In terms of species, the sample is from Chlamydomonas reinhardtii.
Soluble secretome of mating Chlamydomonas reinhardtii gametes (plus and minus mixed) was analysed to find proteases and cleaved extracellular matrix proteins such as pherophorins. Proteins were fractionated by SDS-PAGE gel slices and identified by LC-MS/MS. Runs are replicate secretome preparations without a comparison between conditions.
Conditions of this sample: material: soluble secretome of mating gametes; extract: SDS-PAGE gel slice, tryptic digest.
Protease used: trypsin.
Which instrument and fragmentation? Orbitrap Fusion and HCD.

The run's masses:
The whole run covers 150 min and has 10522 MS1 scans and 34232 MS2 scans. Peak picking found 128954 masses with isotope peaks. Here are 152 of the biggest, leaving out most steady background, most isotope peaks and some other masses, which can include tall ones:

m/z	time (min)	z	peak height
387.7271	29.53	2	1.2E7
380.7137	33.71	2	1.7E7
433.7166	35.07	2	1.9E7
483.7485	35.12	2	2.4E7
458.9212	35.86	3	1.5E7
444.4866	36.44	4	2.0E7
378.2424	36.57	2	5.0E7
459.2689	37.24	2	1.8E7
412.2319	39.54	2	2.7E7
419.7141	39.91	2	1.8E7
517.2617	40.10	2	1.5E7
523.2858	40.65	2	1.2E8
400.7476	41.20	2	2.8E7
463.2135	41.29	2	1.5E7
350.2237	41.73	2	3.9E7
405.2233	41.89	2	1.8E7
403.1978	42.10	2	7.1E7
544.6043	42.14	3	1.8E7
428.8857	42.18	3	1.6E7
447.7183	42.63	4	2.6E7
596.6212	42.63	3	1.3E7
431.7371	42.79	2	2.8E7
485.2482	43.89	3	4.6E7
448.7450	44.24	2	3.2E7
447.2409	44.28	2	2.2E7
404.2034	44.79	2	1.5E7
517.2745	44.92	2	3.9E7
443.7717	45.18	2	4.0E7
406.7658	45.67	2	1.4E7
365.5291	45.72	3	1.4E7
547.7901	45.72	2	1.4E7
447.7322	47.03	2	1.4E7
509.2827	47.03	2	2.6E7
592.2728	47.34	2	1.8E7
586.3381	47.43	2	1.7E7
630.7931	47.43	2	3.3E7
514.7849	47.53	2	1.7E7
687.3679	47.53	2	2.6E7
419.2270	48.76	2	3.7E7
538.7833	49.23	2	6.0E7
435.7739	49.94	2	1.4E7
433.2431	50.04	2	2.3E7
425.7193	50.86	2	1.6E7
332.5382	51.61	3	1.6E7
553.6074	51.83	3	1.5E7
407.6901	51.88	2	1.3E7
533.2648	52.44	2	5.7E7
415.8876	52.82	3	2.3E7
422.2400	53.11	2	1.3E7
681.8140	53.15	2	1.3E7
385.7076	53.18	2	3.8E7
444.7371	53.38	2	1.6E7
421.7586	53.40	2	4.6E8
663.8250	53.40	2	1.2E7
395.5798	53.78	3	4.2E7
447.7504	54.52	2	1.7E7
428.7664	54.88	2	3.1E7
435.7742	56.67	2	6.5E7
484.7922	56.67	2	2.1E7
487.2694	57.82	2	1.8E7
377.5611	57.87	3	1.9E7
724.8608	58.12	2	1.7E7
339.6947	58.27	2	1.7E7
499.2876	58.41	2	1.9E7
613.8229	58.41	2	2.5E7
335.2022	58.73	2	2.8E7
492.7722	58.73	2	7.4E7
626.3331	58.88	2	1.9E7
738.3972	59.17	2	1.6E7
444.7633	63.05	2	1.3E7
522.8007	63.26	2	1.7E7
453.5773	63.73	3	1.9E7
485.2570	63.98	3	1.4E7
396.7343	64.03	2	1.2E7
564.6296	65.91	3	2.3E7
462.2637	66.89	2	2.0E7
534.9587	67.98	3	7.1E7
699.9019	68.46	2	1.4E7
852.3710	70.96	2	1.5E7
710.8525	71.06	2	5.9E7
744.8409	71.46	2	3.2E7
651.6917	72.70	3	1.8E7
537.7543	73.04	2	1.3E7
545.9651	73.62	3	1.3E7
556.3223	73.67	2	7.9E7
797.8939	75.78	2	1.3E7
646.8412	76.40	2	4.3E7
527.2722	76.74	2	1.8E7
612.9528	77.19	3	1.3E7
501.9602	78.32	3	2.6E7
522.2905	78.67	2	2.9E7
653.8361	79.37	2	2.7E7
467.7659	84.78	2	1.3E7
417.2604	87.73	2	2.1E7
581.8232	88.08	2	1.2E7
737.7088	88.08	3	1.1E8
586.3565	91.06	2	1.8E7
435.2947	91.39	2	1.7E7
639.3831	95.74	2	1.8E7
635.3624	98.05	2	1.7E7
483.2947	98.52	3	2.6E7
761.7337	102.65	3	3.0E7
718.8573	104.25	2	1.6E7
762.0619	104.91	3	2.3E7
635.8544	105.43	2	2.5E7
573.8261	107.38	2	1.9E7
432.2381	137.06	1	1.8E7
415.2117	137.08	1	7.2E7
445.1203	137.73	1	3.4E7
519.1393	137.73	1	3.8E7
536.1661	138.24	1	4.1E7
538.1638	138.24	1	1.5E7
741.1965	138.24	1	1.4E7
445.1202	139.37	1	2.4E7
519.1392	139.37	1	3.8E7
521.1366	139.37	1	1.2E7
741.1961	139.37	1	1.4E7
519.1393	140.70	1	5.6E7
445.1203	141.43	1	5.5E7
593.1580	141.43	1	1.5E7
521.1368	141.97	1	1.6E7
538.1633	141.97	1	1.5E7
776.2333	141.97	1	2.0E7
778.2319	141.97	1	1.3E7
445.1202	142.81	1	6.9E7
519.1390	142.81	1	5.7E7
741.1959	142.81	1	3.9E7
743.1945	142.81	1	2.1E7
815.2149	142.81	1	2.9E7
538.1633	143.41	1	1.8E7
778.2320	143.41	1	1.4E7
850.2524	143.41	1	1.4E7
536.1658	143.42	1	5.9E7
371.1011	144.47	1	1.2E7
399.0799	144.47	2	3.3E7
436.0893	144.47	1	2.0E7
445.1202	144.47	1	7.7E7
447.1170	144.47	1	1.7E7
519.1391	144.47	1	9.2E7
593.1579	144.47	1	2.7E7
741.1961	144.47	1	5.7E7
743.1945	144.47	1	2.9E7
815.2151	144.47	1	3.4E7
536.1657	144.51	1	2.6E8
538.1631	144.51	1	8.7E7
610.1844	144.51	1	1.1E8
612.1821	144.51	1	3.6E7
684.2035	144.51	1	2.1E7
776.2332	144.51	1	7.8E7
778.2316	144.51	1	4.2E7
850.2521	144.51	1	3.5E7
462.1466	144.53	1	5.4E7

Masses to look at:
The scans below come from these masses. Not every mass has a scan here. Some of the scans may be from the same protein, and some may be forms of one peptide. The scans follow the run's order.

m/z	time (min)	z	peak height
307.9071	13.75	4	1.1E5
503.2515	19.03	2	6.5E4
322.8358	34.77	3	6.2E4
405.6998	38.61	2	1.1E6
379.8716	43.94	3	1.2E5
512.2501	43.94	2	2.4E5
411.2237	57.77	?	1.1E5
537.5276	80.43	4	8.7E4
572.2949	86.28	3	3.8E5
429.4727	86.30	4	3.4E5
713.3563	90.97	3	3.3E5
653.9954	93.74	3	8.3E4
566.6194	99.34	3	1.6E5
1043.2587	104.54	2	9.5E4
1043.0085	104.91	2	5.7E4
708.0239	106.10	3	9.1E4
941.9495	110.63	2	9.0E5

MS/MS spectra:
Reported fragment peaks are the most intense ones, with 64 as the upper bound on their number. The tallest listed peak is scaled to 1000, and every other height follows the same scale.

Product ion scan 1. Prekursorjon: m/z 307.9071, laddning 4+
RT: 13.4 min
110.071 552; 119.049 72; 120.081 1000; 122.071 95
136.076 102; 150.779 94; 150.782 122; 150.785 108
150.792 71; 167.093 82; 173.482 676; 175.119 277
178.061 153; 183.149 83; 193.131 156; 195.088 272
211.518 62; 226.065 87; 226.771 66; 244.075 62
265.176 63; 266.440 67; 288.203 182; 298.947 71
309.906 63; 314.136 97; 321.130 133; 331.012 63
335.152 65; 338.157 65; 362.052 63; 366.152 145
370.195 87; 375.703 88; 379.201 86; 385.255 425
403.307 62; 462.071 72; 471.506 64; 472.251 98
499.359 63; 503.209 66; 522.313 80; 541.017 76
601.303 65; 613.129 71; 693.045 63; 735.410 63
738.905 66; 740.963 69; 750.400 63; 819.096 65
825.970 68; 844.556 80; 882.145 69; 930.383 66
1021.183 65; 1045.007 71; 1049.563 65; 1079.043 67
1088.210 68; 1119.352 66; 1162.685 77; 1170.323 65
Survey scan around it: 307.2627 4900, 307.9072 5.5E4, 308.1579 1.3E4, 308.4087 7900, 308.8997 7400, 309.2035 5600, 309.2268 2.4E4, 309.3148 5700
ID: FGHHGGNHPIR - 99%
Protein: Carbamoyl phosphate synthase arginine-specific small chain (CHLRE_06g308500v5, A8IMN5)
Ion assignments: 110.07 Imm-H | 120.08 Imm-F | 175.12 y1 | 193.13 y3²⁺ | 288.20 y2 | 366.15 internal HGGN | 375.70 y7²⁺ | 385.26 y3 | 522.31 y4 | 750.40 y7

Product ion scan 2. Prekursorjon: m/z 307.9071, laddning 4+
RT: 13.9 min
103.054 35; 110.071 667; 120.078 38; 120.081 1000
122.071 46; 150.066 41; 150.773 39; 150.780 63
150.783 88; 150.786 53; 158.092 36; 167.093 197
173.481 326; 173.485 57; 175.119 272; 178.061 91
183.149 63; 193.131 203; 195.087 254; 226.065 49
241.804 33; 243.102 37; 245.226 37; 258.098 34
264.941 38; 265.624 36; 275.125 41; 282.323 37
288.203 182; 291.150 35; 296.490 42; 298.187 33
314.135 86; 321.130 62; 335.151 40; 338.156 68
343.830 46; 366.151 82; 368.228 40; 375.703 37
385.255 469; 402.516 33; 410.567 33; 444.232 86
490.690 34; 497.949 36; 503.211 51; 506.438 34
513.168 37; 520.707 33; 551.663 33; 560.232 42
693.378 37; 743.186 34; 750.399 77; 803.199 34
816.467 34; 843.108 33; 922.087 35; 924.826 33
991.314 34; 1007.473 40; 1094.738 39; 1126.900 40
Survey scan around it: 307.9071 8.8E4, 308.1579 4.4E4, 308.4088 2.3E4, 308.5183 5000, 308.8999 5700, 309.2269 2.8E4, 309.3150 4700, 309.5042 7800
The same precursor as scan 1. The peaks in common include that scan's y1, y2, y3, y3²⁺, y7 and y7²⁺.
ID: FGHHGGNHPIR - 99%
Protein: Carbamoyl phosphate synthase arginine-specific small chain (CHLRE_06g308500v5, A8IMN5)
Ion assignments: 110.07 Imm-H | 120.08 Imm-F | 158.09 y1-NH3 | 167.09 internal GH-CO | 175.12 y1 | 193.13 y3²⁺ | 195.09 internal GH | 275.13 internal HH | 288.20 y2 | 296.49 y8³⁺ | 366.15 internal HGGN | 368.23 y3-NH3 | 375.70 y7²⁺ | 385.26 y3 | 444.23 y8²⁺ | 693.38 y6 | 750.40 y7

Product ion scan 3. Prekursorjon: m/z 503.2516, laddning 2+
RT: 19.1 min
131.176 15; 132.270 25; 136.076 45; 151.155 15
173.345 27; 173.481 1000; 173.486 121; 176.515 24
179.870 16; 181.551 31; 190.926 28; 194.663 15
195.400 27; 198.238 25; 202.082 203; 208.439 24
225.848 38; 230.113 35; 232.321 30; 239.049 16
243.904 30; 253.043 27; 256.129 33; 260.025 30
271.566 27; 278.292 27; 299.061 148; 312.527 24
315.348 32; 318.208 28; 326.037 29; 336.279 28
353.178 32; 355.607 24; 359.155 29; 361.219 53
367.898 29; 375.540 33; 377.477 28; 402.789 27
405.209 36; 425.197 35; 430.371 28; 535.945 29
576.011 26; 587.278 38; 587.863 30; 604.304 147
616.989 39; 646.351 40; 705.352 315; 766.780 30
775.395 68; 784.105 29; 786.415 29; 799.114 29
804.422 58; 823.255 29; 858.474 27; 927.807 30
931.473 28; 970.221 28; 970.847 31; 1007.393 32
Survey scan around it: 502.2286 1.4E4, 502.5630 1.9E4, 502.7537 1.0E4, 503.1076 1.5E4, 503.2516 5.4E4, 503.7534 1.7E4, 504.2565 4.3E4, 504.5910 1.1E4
ID: SNVTQDSVR - 99%
Protein: Phosphodiesterase (CHLRE_07g342350v5, A0A2K3DKM3)
Ion assignments: 202.08 b2 | 230.11 y4-NH3²⁺ | 353.18 y6²⁺ | 361.22 y3 | 587.28 y5-NH3 | 604.30 y5 | 705.35 y6 | 786.42 y7-H2O | 804.42 y7

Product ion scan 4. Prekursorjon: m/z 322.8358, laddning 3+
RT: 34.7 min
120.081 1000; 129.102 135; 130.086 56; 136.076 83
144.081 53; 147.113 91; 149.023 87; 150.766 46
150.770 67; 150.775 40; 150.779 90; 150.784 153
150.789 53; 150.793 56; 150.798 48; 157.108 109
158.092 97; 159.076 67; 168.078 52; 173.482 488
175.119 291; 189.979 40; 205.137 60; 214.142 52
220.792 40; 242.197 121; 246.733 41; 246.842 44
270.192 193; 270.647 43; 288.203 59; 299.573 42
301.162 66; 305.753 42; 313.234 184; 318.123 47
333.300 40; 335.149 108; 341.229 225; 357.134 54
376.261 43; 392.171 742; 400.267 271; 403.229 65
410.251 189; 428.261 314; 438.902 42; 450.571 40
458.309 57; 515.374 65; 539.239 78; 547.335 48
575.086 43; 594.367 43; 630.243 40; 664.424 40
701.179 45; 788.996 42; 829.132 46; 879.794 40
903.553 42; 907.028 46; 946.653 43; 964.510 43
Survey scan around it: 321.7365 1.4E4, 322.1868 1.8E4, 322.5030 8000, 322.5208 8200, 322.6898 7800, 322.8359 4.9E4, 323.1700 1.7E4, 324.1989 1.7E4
ID: RLASFGC[Carbamidomethyl]R - 99%
Protein: Carbamoyl phosphate synthase arginine-specific small chain (CHLRE_06g308500v5, A8IMN5)
Ion assignments: 120.08 Imm-F | 157.11 y1-H2O | 158.09 y1-NH3 | 159.08 internal AS | 168.08 y2²⁺ | 175.12 y1 | 242.20 a2 | 270.19 b2 | 313.23 a3 | 318.12 y2-NH3 | 335.15 y2 | 341.23 b3 | 392.17 y3 | 400.27 a4 | 410.25 b4-H2O | 428.26 b4 | 539.24 y4

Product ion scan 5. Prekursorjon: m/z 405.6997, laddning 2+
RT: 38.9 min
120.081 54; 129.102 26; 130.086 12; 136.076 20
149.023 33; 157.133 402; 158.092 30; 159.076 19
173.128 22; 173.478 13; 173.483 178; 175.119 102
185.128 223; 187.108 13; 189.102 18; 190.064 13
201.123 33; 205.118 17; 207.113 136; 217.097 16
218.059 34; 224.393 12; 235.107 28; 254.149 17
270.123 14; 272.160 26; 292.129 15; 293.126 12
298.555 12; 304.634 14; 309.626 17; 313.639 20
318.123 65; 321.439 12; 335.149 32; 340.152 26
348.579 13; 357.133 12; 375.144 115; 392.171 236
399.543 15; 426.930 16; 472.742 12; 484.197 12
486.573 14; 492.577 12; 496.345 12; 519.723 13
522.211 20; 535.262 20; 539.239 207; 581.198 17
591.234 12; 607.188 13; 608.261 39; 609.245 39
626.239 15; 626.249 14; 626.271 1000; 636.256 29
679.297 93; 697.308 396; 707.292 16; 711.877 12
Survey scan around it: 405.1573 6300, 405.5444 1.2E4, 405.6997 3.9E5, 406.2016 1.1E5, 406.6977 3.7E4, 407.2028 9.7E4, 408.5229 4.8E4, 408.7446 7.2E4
Against scan 4, the neutral mass is about 156.10 Da lighter. The peaks in common include that scan's y1, y2, y3 and y4. Shifted by that mass: that scan's b3 to 185.13 (b2 here), b4 to 272.16 (b3 here).
ID: LASFGC[Carbamidomethyl]R - 99%
Protein: Carbamoyl phosphate synthase arginine-specific small chain (CHLRE_06g308500v5, A8IMN5)
Ion assignments: 120.08 Imm-F | 157.13 a2 | 158.09 y1-NH3 | 159.08 internal AS | 175.12 y1 | 185.13 b2 | 190.06 internal GC[Carbamidomethyl]-CO | 207.11 internal SF-CO | 217.10 internal SF-H2O | 218.06 internal GC[Carbamidomethyl] | 235.11 internal SF | 254.15 b3-H2O | 270.12 y4²⁺ | 272.16 b3 | 292.13 internal SFG | 304.63 y5-H2O²⁺ | 313.64 y5²⁺ | 318.12 y2-NH3 | 335.15 y2 | 340.15 y6-H2O²⁺ | 375.14 y3-NH3 | 392.17 y3 | 522.21 y4-NH3 | 539.24 y4 | 608.26 y5-H2O | 609.25 y5-NH3 | 626.27 y5 | 679.30 y6-H2O | 697.31 y6

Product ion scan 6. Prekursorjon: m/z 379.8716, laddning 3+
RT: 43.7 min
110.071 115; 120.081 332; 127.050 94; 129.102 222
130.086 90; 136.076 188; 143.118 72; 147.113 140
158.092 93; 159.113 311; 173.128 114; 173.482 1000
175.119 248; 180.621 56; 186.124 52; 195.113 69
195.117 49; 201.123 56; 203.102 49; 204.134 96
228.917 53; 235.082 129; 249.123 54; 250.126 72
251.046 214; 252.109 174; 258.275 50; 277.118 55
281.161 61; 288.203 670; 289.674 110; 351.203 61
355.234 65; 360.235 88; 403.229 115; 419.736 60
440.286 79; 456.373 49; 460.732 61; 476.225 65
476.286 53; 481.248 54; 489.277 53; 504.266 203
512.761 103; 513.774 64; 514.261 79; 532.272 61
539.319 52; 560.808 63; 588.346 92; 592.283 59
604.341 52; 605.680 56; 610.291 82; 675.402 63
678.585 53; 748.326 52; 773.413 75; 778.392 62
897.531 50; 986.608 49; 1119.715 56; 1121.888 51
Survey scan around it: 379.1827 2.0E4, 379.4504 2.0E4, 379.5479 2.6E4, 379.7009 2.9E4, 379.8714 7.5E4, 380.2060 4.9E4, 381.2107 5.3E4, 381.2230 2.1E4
ID: LNHQLEDLR - 99%
Protein: Microtubule-associated protein EB1 (CHLRE_17g741200v5, Q84TR5)
Ion assignments: 110.07 Imm-H | 158.09 y1-NH3 | 175.12 y1 | 288.20 y2 | 403.23 y3 | 476.23 b4-NH3 | 512.76 y8²⁺ | 514.26 y4-H2O | 532.27 y4 | 773.41 y6

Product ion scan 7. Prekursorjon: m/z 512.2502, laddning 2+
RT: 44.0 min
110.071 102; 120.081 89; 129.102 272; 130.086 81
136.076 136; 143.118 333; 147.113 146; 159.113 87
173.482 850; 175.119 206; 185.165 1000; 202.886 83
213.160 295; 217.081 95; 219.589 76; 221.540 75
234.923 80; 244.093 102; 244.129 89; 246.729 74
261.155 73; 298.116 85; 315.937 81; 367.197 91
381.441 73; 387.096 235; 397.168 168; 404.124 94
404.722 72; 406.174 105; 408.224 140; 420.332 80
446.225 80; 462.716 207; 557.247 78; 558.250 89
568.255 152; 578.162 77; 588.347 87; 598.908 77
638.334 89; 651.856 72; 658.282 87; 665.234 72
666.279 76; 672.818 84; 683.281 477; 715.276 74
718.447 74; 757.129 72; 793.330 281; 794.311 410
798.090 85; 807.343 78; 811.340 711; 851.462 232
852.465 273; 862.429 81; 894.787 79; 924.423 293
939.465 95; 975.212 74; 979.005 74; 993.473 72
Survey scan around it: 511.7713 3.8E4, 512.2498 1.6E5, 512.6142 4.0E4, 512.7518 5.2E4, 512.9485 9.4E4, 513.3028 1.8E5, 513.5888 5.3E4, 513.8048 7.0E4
ID: VLQDC[Carbamidomethyl]FNK - 99%
Protein: Microtubule-associated protein EB1 (CHLRE_17g741200v5, Q84TR5)
Ion assignments: 120.08 Imm-F | 129.10 y1-H2O | 130.09 y1-NH3 | 147.11 y1 | 185.17 a2 | 213.16 b2 | 244.09 internal QD | 244.13 y2-NH3 | 261.16 y2 | 397.17 y6-H2O²⁺ | 404.12 internal QDC[Carbamidomethyl] | 406.17 y6²⁺ | 408.22 y3 | 462.72 y7²⁺ | 568.26 y4 | 683.28 y5 | 793.33 y6-H2O | 794.31 y6-NH3 | 811.34 y6 | 924.42 y7

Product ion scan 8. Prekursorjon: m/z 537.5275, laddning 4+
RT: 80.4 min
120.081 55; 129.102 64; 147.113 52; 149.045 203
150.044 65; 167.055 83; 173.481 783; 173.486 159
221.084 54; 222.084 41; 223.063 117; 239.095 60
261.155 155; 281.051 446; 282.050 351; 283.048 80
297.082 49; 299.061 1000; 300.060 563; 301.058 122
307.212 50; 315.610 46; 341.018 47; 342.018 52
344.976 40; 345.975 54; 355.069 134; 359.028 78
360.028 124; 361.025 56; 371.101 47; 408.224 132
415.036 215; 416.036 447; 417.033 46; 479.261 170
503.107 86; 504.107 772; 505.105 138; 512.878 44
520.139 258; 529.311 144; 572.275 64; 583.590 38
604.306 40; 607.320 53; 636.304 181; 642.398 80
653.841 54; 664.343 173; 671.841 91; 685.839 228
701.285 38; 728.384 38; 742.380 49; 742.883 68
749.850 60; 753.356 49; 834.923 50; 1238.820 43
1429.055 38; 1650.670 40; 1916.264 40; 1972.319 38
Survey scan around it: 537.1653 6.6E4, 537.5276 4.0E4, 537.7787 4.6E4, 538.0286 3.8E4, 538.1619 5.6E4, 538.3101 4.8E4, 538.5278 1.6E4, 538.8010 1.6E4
ID: KPVFGIC[Carbamidomethyl]M[Oxidation]GHQVLGQAFGGK - 99%
Protein: Carbamoyl phosphate synthase arginine-specific small chain (CHLRE_06g308500v5, A8IMN5)
Ion assignments: 120.08 Imm-F | 129.10 y1-H2O | 147.11 y1 | 261.16 y3 | 307.21 b3-H2O | 408.22 y4 | 479.26 y5 | 529.31 b5 | 572.28 b10²⁺ | 607.32 y6 | 636.30 b11²⁺ | 642.40 b6 | 664.34 y7 | 685.84 b12²⁺ | 742.38 b13²⁺ | 742.88 b13²⁺ 13C | 753.36 y14²⁺ | 834.92 b15²⁺

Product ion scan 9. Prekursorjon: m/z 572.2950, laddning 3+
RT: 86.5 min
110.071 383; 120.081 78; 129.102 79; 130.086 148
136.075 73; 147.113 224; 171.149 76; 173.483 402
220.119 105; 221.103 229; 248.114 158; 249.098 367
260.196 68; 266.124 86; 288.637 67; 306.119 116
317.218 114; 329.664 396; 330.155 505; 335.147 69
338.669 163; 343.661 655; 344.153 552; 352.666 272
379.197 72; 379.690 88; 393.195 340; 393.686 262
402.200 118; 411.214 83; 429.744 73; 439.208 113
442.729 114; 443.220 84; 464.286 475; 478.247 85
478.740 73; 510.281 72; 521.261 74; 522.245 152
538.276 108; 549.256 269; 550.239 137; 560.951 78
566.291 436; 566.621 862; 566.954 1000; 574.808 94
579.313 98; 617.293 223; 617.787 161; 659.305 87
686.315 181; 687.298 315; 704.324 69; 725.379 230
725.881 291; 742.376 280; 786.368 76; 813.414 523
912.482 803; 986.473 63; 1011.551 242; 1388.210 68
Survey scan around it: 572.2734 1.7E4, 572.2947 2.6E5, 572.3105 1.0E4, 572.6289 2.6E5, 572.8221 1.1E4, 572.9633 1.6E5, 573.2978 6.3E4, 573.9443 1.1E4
ID: QHGPFHVVAYDFGIK - 99%
Protein: Carbamoyl phosphate synthase arginine-specific small chain (CHLRE_06g308500v5, A8IMN5)
Ion assignments: 110.07 Imm-H | 120.08 Imm-F | 129.10 y1-H2O | 130.09 y1-NH3 | 136.08 Imm-Y | 147.11 y1 | 248.11 b2-H2O | 249.10 b2-NH3 | 260.20 y2 | 266.12 b2 | 306.12 b3-NH3 | 317.22 y3 | 343.66 b6-H2O²⁺ | 344.15 b6-NH3²⁺ | 352.67 b6²⁺ | 393.20 b7-H2O²⁺ | 393.69 b7-NH3²⁺ | 402.20 b7²⁺ | 439.21 internal HGPF | 442.73 b8-H2O²⁺ | 443.22 b8-NH3²⁺ | 464.29 y4 | 478.25 b9-H2O²⁺ | 478.74 b9-NH3²⁺ | 549.26 b5-H2O | 550.24 b5-NH3 | 566.29 precursor-H2O³⁺ | 566.62 precursor-NH3³⁺ | 566.95 precursor-NH3³⁺ 13C | 574.81 y10²⁺ | 579.31 y5 | 617.29 b11-H2O²⁺ | 617.79 b11-NH3²⁺ | 686.32 b6-H2O | 687.30 b6-NH3 | 704.32 b6 | 725.38 y13²⁺ | 725.88 y13²⁺ 13C | 742.38 y6 | 786.37 b7-NH3 | 813.41 y7 | 912.48 y8 | 1011.55 y9

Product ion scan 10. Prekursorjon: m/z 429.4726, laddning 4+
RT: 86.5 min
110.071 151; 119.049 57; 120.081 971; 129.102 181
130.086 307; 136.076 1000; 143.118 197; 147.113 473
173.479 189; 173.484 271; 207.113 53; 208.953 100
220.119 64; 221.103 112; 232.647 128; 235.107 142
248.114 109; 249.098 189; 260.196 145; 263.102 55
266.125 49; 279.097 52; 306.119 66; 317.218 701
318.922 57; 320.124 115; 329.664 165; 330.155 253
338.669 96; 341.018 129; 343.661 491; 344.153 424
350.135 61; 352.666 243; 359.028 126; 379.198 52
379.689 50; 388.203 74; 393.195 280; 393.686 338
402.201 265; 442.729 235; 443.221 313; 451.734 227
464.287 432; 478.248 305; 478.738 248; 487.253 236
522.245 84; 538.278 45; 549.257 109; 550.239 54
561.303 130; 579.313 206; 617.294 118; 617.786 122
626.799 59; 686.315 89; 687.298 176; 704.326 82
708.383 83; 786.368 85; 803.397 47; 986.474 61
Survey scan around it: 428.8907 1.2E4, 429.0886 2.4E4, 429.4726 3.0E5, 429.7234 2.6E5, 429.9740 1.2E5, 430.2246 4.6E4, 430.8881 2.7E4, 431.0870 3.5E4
The same neutral mass as scan 9, in a different charge state and at about the same time. The peaks in common include scan 9's b6, b6²⁺, b7²⁺, y1, y2, y3, y4 and y5.
ID: QHGPFHVVAYDFGIK - 99%
Protein: Carbamoyl phosphate synthase arginine-specific small chain (CHLRE_06g308500v5, A8IMN5)
Ion assignments: 110.07 Imm-H | 120.08 Imm-F | 129.10 y1-H2O | 130.09 y1-NH3 | 136.08 Imm-Y | 147.11 y1 | 207.11 internal AY-CO | 232.65 y4²⁺ | 235.11 internal AY | 248.11 b2-H2O | 249.10 b2-NH3 | 260.20 y2 | 263.10 internal DF | 266.13 b2 | 279.10 internal YD | 306.12 b3-NH3 | 317.22 y3 | 320.12 internal DFG | 343.66 b6-H2O²⁺ | 344.15 b6-NH3²⁺ | 350.14 internal AYD | 352.67 b6²⁺ | 393.20 b7-H2O²⁺ | 393.69 b7-NH3²⁺ | 402.20 b7²⁺ | 442.73 b8-H2O²⁺ | 443.22 b8-NH3²⁺ | 451.73 b8²⁺ | 464.29 y4 | 478.25 b9-H2O²⁺ | 478.74 b9-NH3²⁺ | 487.25 b9²⁺ | 549.26 b5-H2O | 550.24 b5-NH3 | 561.30 y5-H2O | 579.31 y5 | 617.29 b11-H2O²⁺ | 617.79 b11-NH3²⁺ | 686.32 b6-H2O | 687.30 b6-NH3 | 704.33 b6 | 786.37 b7-NH3 | 803.40 b7

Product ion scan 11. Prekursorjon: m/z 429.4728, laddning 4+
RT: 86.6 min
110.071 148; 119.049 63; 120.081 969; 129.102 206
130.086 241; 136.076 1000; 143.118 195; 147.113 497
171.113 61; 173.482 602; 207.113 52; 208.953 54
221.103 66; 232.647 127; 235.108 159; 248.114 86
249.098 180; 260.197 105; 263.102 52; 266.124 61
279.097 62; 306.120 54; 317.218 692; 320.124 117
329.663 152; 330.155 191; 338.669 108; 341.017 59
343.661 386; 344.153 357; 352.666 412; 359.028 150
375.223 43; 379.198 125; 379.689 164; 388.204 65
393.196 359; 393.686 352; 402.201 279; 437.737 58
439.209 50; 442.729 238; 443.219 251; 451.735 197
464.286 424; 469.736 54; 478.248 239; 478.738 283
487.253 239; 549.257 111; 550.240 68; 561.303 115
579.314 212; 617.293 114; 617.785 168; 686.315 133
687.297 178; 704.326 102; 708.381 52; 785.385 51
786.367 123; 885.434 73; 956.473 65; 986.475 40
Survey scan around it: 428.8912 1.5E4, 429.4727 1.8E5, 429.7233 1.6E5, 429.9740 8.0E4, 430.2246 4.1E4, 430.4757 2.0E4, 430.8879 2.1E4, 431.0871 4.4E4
Same precursor as scan 10 and at about the same time. The peaks in common include scan 10's b8²⁺, b9²⁺, y1, y2, y3, y4, y4²⁺ and y5.
ID: QHGPFHVVAYDFGIK - 99%
Protein: Carbamoyl phosphate synthase arginine-specific small chain (CHLRE_06g308500v5, A8IMN5)
Ion assignments: 110.07 Imm-H | 120.08 Imm-F | 129.10 y1-H2O | 130.09 y1-NH3 | 136.08 Imm-Y | 143.12 internal VA-CO | 147.11 y1 | 171.11 internal VA | 207.11 internal AY-CO | 232.65 y4²⁺ | 235.11 internal AY | 248.11 b2-H2O | 249.10 b2-NH3 | 260.20 y2 | 263.10 internal DF | 266.12 b2 | 279.10 internal YD | 306.12 b3-NH3 | 317.22 y3 | 320.12 internal DFG | 343.66 b6-H2O²⁺ | 344.15 b6-NH3²⁺ | 352.67 b6²⁺ | 393.20 b7-H2O²⁺ | 393.69 b7-NH3²⁺ | 402.20 b7²⁺ | 439.21 internal HGPF | 442.73 b8-H2O²⁺ | 443.22 b8-NH3²⁺ | 451.74 b8²⁺ | 464.29 y4 | 478.25 b9-H2O²⁺ | 478.74 b9-NH3²⁺ | 487.25 b9²⁺ | 549.26 b5-H2O | 550.24 b5-NH3 | 561.30 y5-H2O | 579.31 y5 | 617.29 b11-H2O²⁺ | 617.79 b11-NH3²⁺ | 686.32 b6-H2O | 687.30 b6-NH3 | 704.33 b6 | 785.39 b7-H2O | 786.37 b7-NH3 | 885.43 b8-NH3 | 956.47 b9-NH3

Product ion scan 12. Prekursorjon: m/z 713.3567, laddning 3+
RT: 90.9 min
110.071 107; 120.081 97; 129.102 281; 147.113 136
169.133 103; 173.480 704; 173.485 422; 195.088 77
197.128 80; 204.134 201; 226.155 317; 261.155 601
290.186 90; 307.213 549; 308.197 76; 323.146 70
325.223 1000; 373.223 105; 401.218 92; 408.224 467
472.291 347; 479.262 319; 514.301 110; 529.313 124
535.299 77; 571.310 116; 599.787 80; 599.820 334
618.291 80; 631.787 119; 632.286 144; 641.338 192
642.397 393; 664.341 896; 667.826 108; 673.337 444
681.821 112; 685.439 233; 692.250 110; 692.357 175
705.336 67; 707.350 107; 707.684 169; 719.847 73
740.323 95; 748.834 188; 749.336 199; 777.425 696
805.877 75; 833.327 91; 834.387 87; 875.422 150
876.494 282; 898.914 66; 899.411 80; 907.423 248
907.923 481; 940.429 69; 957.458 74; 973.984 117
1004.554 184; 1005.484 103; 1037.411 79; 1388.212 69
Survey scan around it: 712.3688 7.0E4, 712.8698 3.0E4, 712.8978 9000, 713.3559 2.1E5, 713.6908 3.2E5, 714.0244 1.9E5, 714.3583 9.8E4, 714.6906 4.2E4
Compared with scan 8, the neutral mass is about 9.03 Da lighter. The peaks in common include scan 8's b5, b6, y1, y3, y4, y5 and y7. Moved by the same mass, divided by the ion's charge: scan 8's b11²⁺ to 631.79, y14²⁺ to 748.83.
ID: KPVFGIC[Trioxidation]M[Oxidation]GHQVLGQAFGGK - 90%
Protein: Carbamoyl phosphate synthase arginine-specific small chain (CHLRE_06g308500v5, A8IMN5)
Ion assignments: 110.07 Imm-H | 120.08 Imm-F | 129.10 y1-H2O | 147.11 y1 | 169.13 internal PV-CO | 195.09 internal GH | 197.13 internal PV | 204.13 y2 | 226.16 b2 | 261.16 y3 | 307.21 b3-H2O | 308.20 b3-NH3 | 323.15 internal GHQ | 325.22 b3 | 401.22 internal PVFG | 408.22 y4 | 472.29 b4 | 479.26 y5 | 514.30 internal PVFGI | 529.31 b5 | 571.31 y11²⁺ | 599.82 y12²⁺ | 631.79 b11²⁺ | 632.29 b11²⁺ 13C | 641.34 y13-CH4SO²⁺ | 642.40 b6 | 664.34 y7 | 673.34 y13²⁺ | 707.35 precursor-H2O³⁺ | 707.68 precursor-NH3³⁺ | 740.32 y14-NH3²⁺ | 748.83 y14²⁺ | 749.34 y14²⁺ 13C | 777.43 y8 | 875.42 y17-CH4SO²⁺ | 876.49 y9 | 898.91 y17-NH3²⁺ | 899.41 y17-NH3²⁺ 13C | 907.42 y17²⁺ | 907.92 y17²⁺ 13C | 940.43 b8 | 1004.55 y10 | 1005.48 y19²⁺

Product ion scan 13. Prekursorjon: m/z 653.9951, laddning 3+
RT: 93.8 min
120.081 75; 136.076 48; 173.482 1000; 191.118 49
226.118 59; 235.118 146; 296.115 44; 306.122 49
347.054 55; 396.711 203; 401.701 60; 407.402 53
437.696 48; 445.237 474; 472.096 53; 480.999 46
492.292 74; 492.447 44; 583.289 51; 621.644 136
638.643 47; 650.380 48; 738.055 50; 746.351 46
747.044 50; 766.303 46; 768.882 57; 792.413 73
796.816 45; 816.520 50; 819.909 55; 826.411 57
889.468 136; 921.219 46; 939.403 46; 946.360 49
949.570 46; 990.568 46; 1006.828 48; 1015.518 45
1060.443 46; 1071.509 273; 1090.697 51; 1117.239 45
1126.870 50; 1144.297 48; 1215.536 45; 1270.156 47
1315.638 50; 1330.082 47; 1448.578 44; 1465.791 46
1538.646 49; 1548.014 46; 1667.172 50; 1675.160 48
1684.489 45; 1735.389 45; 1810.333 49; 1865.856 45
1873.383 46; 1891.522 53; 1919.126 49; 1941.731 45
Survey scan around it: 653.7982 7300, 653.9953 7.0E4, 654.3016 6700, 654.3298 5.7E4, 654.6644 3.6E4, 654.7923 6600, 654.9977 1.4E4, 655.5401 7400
ID: PPQTSFGLQDPHYFLGR - 90%
Protein: Microtubule-associated protein EB1 (CHLRE_17g741200v5, Q84TR5)
Ion assignments: 120.08 Imm-F | 136.08 Imm-Y | 396.71 y6²⁺ | 445.24 y7²⁺ | 492.29 y4 | 621.64 y16³⁺ | 768.88 y13²⁺ | 792.41 y6 | 889.47 y7 | 1071.51 b10

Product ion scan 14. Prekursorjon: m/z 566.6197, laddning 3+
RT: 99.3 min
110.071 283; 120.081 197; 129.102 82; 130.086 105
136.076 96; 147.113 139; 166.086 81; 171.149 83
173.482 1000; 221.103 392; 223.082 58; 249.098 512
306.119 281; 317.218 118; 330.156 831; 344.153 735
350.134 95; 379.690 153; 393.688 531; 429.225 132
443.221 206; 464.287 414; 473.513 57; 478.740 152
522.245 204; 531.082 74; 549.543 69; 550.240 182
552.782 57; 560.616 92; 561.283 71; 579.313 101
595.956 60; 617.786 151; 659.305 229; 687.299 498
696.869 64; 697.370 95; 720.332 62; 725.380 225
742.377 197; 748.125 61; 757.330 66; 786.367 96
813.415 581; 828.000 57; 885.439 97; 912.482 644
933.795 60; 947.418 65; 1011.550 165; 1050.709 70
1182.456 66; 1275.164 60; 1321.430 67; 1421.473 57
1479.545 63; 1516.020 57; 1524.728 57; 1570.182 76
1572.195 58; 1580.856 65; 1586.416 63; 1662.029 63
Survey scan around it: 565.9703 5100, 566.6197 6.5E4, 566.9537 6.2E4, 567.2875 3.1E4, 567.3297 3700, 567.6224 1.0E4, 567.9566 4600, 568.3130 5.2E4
Compared with scan 10, this peptide measures about 17.02 Da lighter. The peaks in common include that scan's y1, y3, y4 and y5. Shifted by that mass, divided by the ion's charge: that scan's b2 to 249.10, b6 to 687.30, b6²⁺ to 344.15, b7 to 786.37, b7²⁺ to 393.69.
ID: [Gln->pyro-Glu]-QHGPFHVVAYDFGIK - 99%
Protein: Carbamoyl phosphate synthase arginine-specific small chain (CHLRE_06g308500v5, A8IMN5)
Ion assignments: 110.07 Imm-H | 120.08 Imm-F | 129.10 y1-H2O | 130.09 y1-NH3 | 136.08 Imm-Y | 147.11 y1 | 221.10 a2 | 249.10 b2 | 306.12 b3 | 317.22 y3 | 344.15 b6²⁺ | 350.13 internal AYD | 393.69 b7²⁺ | 443.22 b8²⁺ | 464.29 y4 | 478.74 b9²⁺ | 522.25 a5 | 550.24 b5 | 560.62 precursor-H2O³⁺ | 579.31 y5 | 617.79 b11²⁺ | 659.31 a6 | 687.30 b6 | 696.87 y12²⁺ | 697.37 y12²⁺ 13C | 725.38 y13²⁺ | 742.38 y6 | 786.37 b7 | 813.42 y7 | 885.44 b8 | 912.48 y8 | 1011.55 y9

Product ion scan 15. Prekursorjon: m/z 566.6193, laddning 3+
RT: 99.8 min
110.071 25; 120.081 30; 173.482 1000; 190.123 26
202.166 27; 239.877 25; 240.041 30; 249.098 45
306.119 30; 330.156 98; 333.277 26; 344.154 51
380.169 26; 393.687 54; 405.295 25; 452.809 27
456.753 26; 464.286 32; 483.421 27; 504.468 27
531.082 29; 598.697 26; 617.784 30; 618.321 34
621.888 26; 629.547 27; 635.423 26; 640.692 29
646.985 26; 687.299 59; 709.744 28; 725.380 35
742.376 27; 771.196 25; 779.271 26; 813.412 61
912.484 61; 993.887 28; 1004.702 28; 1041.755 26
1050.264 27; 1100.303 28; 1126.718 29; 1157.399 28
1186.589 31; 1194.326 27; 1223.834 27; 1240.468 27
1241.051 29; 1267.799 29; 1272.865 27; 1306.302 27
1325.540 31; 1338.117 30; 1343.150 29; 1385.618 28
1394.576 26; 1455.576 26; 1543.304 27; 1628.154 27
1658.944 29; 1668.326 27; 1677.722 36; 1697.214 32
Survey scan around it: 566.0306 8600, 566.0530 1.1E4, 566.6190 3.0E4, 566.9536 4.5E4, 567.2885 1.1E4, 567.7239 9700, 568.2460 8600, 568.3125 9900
The same precursor as scan 14. The peaks in common include that scan's b6²⁺, b7²⁺, b11²⁺, y4, y6, y7, y8 and y13²⁺.
ID: [Gln->pyro-Glu]-QHGPFHVVAYDFGIK - 99%
Protein: Carbamoyl phosphate synthase arginine-specific small chain (CHLRE_06g308500v5, A8IMN5)
Ion assignments: 110.07 Imm-H | 120.08 Imm-F | 249.10 b2 | 306.12 b3 | 344.15 b6²⁺ | 393.69 b7²⁺ | 464.29 y4 | 617.78 b11²⁺ | 687.30 b6 | 725.38 y13²⁺ | 742.38 y6 | 813.41 y7 | 912.48 y8

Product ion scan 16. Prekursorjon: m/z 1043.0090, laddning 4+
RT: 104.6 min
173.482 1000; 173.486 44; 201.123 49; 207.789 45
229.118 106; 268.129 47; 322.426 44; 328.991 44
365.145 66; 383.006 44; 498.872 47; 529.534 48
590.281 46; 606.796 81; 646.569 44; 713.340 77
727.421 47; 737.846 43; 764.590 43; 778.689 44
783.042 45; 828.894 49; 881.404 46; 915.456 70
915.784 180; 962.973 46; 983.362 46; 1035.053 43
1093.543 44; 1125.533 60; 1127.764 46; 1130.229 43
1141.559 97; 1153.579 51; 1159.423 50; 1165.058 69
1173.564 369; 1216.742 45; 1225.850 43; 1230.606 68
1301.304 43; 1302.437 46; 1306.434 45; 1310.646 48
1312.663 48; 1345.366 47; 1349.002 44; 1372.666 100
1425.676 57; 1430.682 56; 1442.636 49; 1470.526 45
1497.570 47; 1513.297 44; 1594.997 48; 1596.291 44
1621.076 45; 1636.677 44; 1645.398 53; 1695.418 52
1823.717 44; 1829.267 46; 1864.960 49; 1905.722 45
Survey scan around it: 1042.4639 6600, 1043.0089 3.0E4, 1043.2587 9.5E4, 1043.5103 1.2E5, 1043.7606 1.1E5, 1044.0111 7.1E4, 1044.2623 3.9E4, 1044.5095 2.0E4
ID: VEISAQNHNFAVDPSTLPAGVEVTHINLNDGTC[Carbamidomethyl]AGM[Oxidation]VFK - 60%
Protein: Carbamoyl phosphate synthase arginine-specific small chain (CHLRE_06g308500v5, A8IMN5), if the peptide is right
Ion assignments: 201.12 a2 | 229.12 b2 | 713.34 b13²⁺ | 915.46 y26³⁺ | 915.78 y26³⁺ 13C | 1141.56 y22-CH4SO²⁺ | 1165.06 y22-NH3²⁺ | 1173.56 y22²⁺ | 1230.61 b24-NH3²⁺ | 1310.65 b12 | 1372.67 y26²⁺ | 1425.68 b13 | 1442.64 y13

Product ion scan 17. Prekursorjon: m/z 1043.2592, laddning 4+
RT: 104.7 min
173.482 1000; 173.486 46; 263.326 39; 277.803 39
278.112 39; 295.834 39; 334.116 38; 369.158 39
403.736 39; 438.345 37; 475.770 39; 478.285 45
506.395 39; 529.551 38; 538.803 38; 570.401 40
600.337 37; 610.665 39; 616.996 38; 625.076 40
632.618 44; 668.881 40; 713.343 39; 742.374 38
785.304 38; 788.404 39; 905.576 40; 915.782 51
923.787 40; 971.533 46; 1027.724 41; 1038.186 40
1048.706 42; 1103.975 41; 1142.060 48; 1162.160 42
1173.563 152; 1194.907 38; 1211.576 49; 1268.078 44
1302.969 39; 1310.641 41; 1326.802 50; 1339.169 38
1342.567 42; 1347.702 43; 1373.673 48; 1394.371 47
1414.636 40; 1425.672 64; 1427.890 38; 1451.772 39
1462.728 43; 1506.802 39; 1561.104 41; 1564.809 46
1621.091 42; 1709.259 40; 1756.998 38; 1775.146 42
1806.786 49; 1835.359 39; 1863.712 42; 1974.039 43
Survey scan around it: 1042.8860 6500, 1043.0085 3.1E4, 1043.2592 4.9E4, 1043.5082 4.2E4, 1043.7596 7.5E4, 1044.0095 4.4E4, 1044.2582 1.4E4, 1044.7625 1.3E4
ID: VEISAQNHNFAVDPSTLPAGVEVTHINLNDGTC[Carbamidomethyl]AGM[Oxidation]VFK at M+1 - 60%
Protein: Carbamoyl phosphate synthase arginine-specific small chain (CHLRE_06g308500v5, A8IMN5), if the peptide is right
Ion assignments: 713.34 b13²⁺ | 742.37 b7 | 1173.56 y22²⁺ | 1211.58 b11 | 1310.64 b12 | 1425.67 b13 | 1835.36 y34²⁺

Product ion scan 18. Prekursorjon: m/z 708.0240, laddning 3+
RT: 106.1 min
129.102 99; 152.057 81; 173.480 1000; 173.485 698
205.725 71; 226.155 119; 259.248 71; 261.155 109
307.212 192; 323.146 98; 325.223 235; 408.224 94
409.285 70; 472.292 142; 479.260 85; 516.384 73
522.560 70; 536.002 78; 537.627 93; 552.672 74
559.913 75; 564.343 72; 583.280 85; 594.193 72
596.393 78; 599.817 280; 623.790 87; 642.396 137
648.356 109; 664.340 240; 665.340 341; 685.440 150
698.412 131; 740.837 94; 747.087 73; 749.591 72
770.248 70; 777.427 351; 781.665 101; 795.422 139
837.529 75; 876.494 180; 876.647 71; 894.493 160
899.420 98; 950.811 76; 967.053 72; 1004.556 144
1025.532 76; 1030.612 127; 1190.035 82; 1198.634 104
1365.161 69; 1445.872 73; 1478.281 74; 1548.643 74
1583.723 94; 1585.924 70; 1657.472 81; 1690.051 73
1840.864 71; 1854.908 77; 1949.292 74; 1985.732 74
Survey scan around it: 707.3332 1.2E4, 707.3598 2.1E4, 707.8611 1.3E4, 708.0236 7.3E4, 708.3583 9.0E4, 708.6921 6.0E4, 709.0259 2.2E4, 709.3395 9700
Relative to scan 12, this peptide measures about 16.00 Da lighter. Recurring here: that scan's y3, y4, y5, y7, y8, y9, y10 and y12²⁺. Shifted by that mass, divided by the ion's charge: that scan's b11²⁺ to 623.79, y13²⁺ to 665.34, y14²⁺ to 740.84, y17²⁺ to 899.42.
ID: KPVFGIC[Trioxidation]MGHQVLGQAFGGK - 90%
Protein: Carbamoyl phosphate synthase arginine-specific small chain (CHLRE_06g308500v5, A8IMN5)
Ion assignments: 129.10 y1-H2O | 226.16 b2 | 261.16 y3 | 307.21 b3-H2O | 323.15 internal GHQ | 325.22 b3 | 408.22 y4 | 472.29 b4 | 479.26 y5 | 599.82 y12²⁺ | 623.79 b11²⁺ | 642.40 b6 | 664.34 y7 | 665.34 y13²⁺ | 740.84 y14²⁺ | 777.43 y8 | 876.49 y9 | 899.42 y17²⁺ | 1004.56 y10 | 1198.63 y12

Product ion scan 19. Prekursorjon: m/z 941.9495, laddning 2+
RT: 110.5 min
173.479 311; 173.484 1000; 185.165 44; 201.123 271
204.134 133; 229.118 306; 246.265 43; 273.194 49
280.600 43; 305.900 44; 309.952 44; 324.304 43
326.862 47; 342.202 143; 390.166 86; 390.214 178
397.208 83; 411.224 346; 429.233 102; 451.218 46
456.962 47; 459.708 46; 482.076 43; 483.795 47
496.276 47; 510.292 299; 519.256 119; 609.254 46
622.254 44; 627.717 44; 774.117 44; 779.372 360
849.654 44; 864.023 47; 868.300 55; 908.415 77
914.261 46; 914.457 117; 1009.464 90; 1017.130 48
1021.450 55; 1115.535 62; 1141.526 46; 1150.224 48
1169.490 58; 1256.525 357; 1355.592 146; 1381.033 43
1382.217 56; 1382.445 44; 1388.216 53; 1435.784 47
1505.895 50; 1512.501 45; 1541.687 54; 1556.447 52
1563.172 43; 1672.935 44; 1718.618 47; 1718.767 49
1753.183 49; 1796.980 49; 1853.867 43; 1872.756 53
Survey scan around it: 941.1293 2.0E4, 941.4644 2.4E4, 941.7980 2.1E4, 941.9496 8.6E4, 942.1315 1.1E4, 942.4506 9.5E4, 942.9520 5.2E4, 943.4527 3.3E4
ID: DLLSVVSC[Carbamidomethyl]TEPYEWGK - 99%
Protein: Carbamoyl phosphate synthase arginine-specific small chain (CHLRE_06g308500v5, A8IMN5)
Ion assignments: 201.12 a2 | 204.13 y2 | 229.12 b2 | 342.20 b3 | 390.17 internal EPY | 390.21 y3 | 411.22 b4-H2O | 429.23 b4 | 510.29 b5-H2O | 519.26 y4 | 779.37 y6 | 908.42 y7 | 1009.46 y8 | 1169.49 y9 | 1256.53 y10 | 1355.59 y11 | 1541.69 y13 | 1718.77 b15-H2O

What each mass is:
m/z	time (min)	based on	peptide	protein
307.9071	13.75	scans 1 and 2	FGHHGGNHPIR	Carbamoyl phosphate synthase arginine-specific small chain (A8IMN5)
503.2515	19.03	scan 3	SNVTQDSVR	Phosphodiesterase (A0A2K3DKM3)
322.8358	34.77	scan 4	RLASFGC[Carbamidomethyl]R	Carbamoyl phosphate synthase arginine-specific small chain (A8IMN5)
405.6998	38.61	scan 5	LASFGC[Carbamidomethyl]R	Carbamoyl phosphate synthase arginine-specific small chain (A8IMN5)
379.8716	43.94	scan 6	LNHQLEDLR	Microtubule-associated protein EB1 (Q84TR5)
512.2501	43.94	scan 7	VLQDC[Carbamidomethyl]FNK	Microtubule-associated protein EB1 (Q84TR5)
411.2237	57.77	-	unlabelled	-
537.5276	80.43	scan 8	KPVFGIC[Carbamidomethyl]M[Oxidation]GHQVLGQAFGGK	Carbamoyl phosphate synthase arginine-specific small chain (A8IMN5)
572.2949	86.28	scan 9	QHGPFHVVAYDFGIK	Carbamoyl phosphate synthase arginine-specific small chain (A8IMN5)
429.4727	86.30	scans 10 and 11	QHGPFHVVAYDFGIK	Carbamoyl phosphate synthase arginine-specific small chain (A8IMN5)
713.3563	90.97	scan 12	KPVFGIC[Trioxidation]M[Oxidation]GHQVLGQAFGGK	Carbamoyl phosphate synthase arginine-specific small chain (A8IMN5)
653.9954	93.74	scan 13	PPQTSFGLQDPHYFLGR	Microtubule-associated protein EB1 (Q84TR5)
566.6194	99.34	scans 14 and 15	[Gln->pyro-Glu]-QHGPFHVVAYDFGIK	Carbamoyl phosphate synthase arginine-specific small chain (A8IMN5)
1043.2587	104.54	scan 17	VEISAQNHNFAVDPSTLPAGVEVTHINLNDGTC[Carbamidomethyl]AGM[Oxidation]VFK at M+1 (uncertain)	Carbamoyl phosphate synthase arginine-specific small chain (A8IMN5), if the peptide is right
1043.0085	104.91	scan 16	VEISAQNHNFAVDPSTLPAGVEVTHINLNDGTC[Carbamidomethyl]AGM[Oxidation]VFK (uncertain)	Carbamoyl phosphate synthase arginine-specific small chain (A8IMN5), if the peptide is right
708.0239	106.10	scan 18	KPVFGIC[Trioxidation]MGHQVLGQAFGGK	Carbamoyl phosphate synthase arginine-specific small chain (A8IMN5)
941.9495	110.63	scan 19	DLLSVVSC[Carbamidomethyl]TEPYEWGK	Carbamoyl phosphate synthase arginine-specific small chain (A8IMN5)

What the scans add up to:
- Scans 1, 2, 4, 5, 8, 9, 10, 11, 12, 14, 15, 18 and 19: 6 peptides of Carbamoyl phosphate synthase arginine-specific small chain (CHLRE_06g308500v5, A8IMN5). These scans cover residues 234-249, 266-280, 286-293, 340-359 and 365-375 of its 461 residues. Scans 16 and 17 may belong here too.
- Scans 6, 7 and 13: 3 peptides of Microtubule-associated protein EB1 (CHLRE_17g741200v5, Q84TR5). These scans cover residues 2-18, 78-85 and 196-204 of its 280 residues.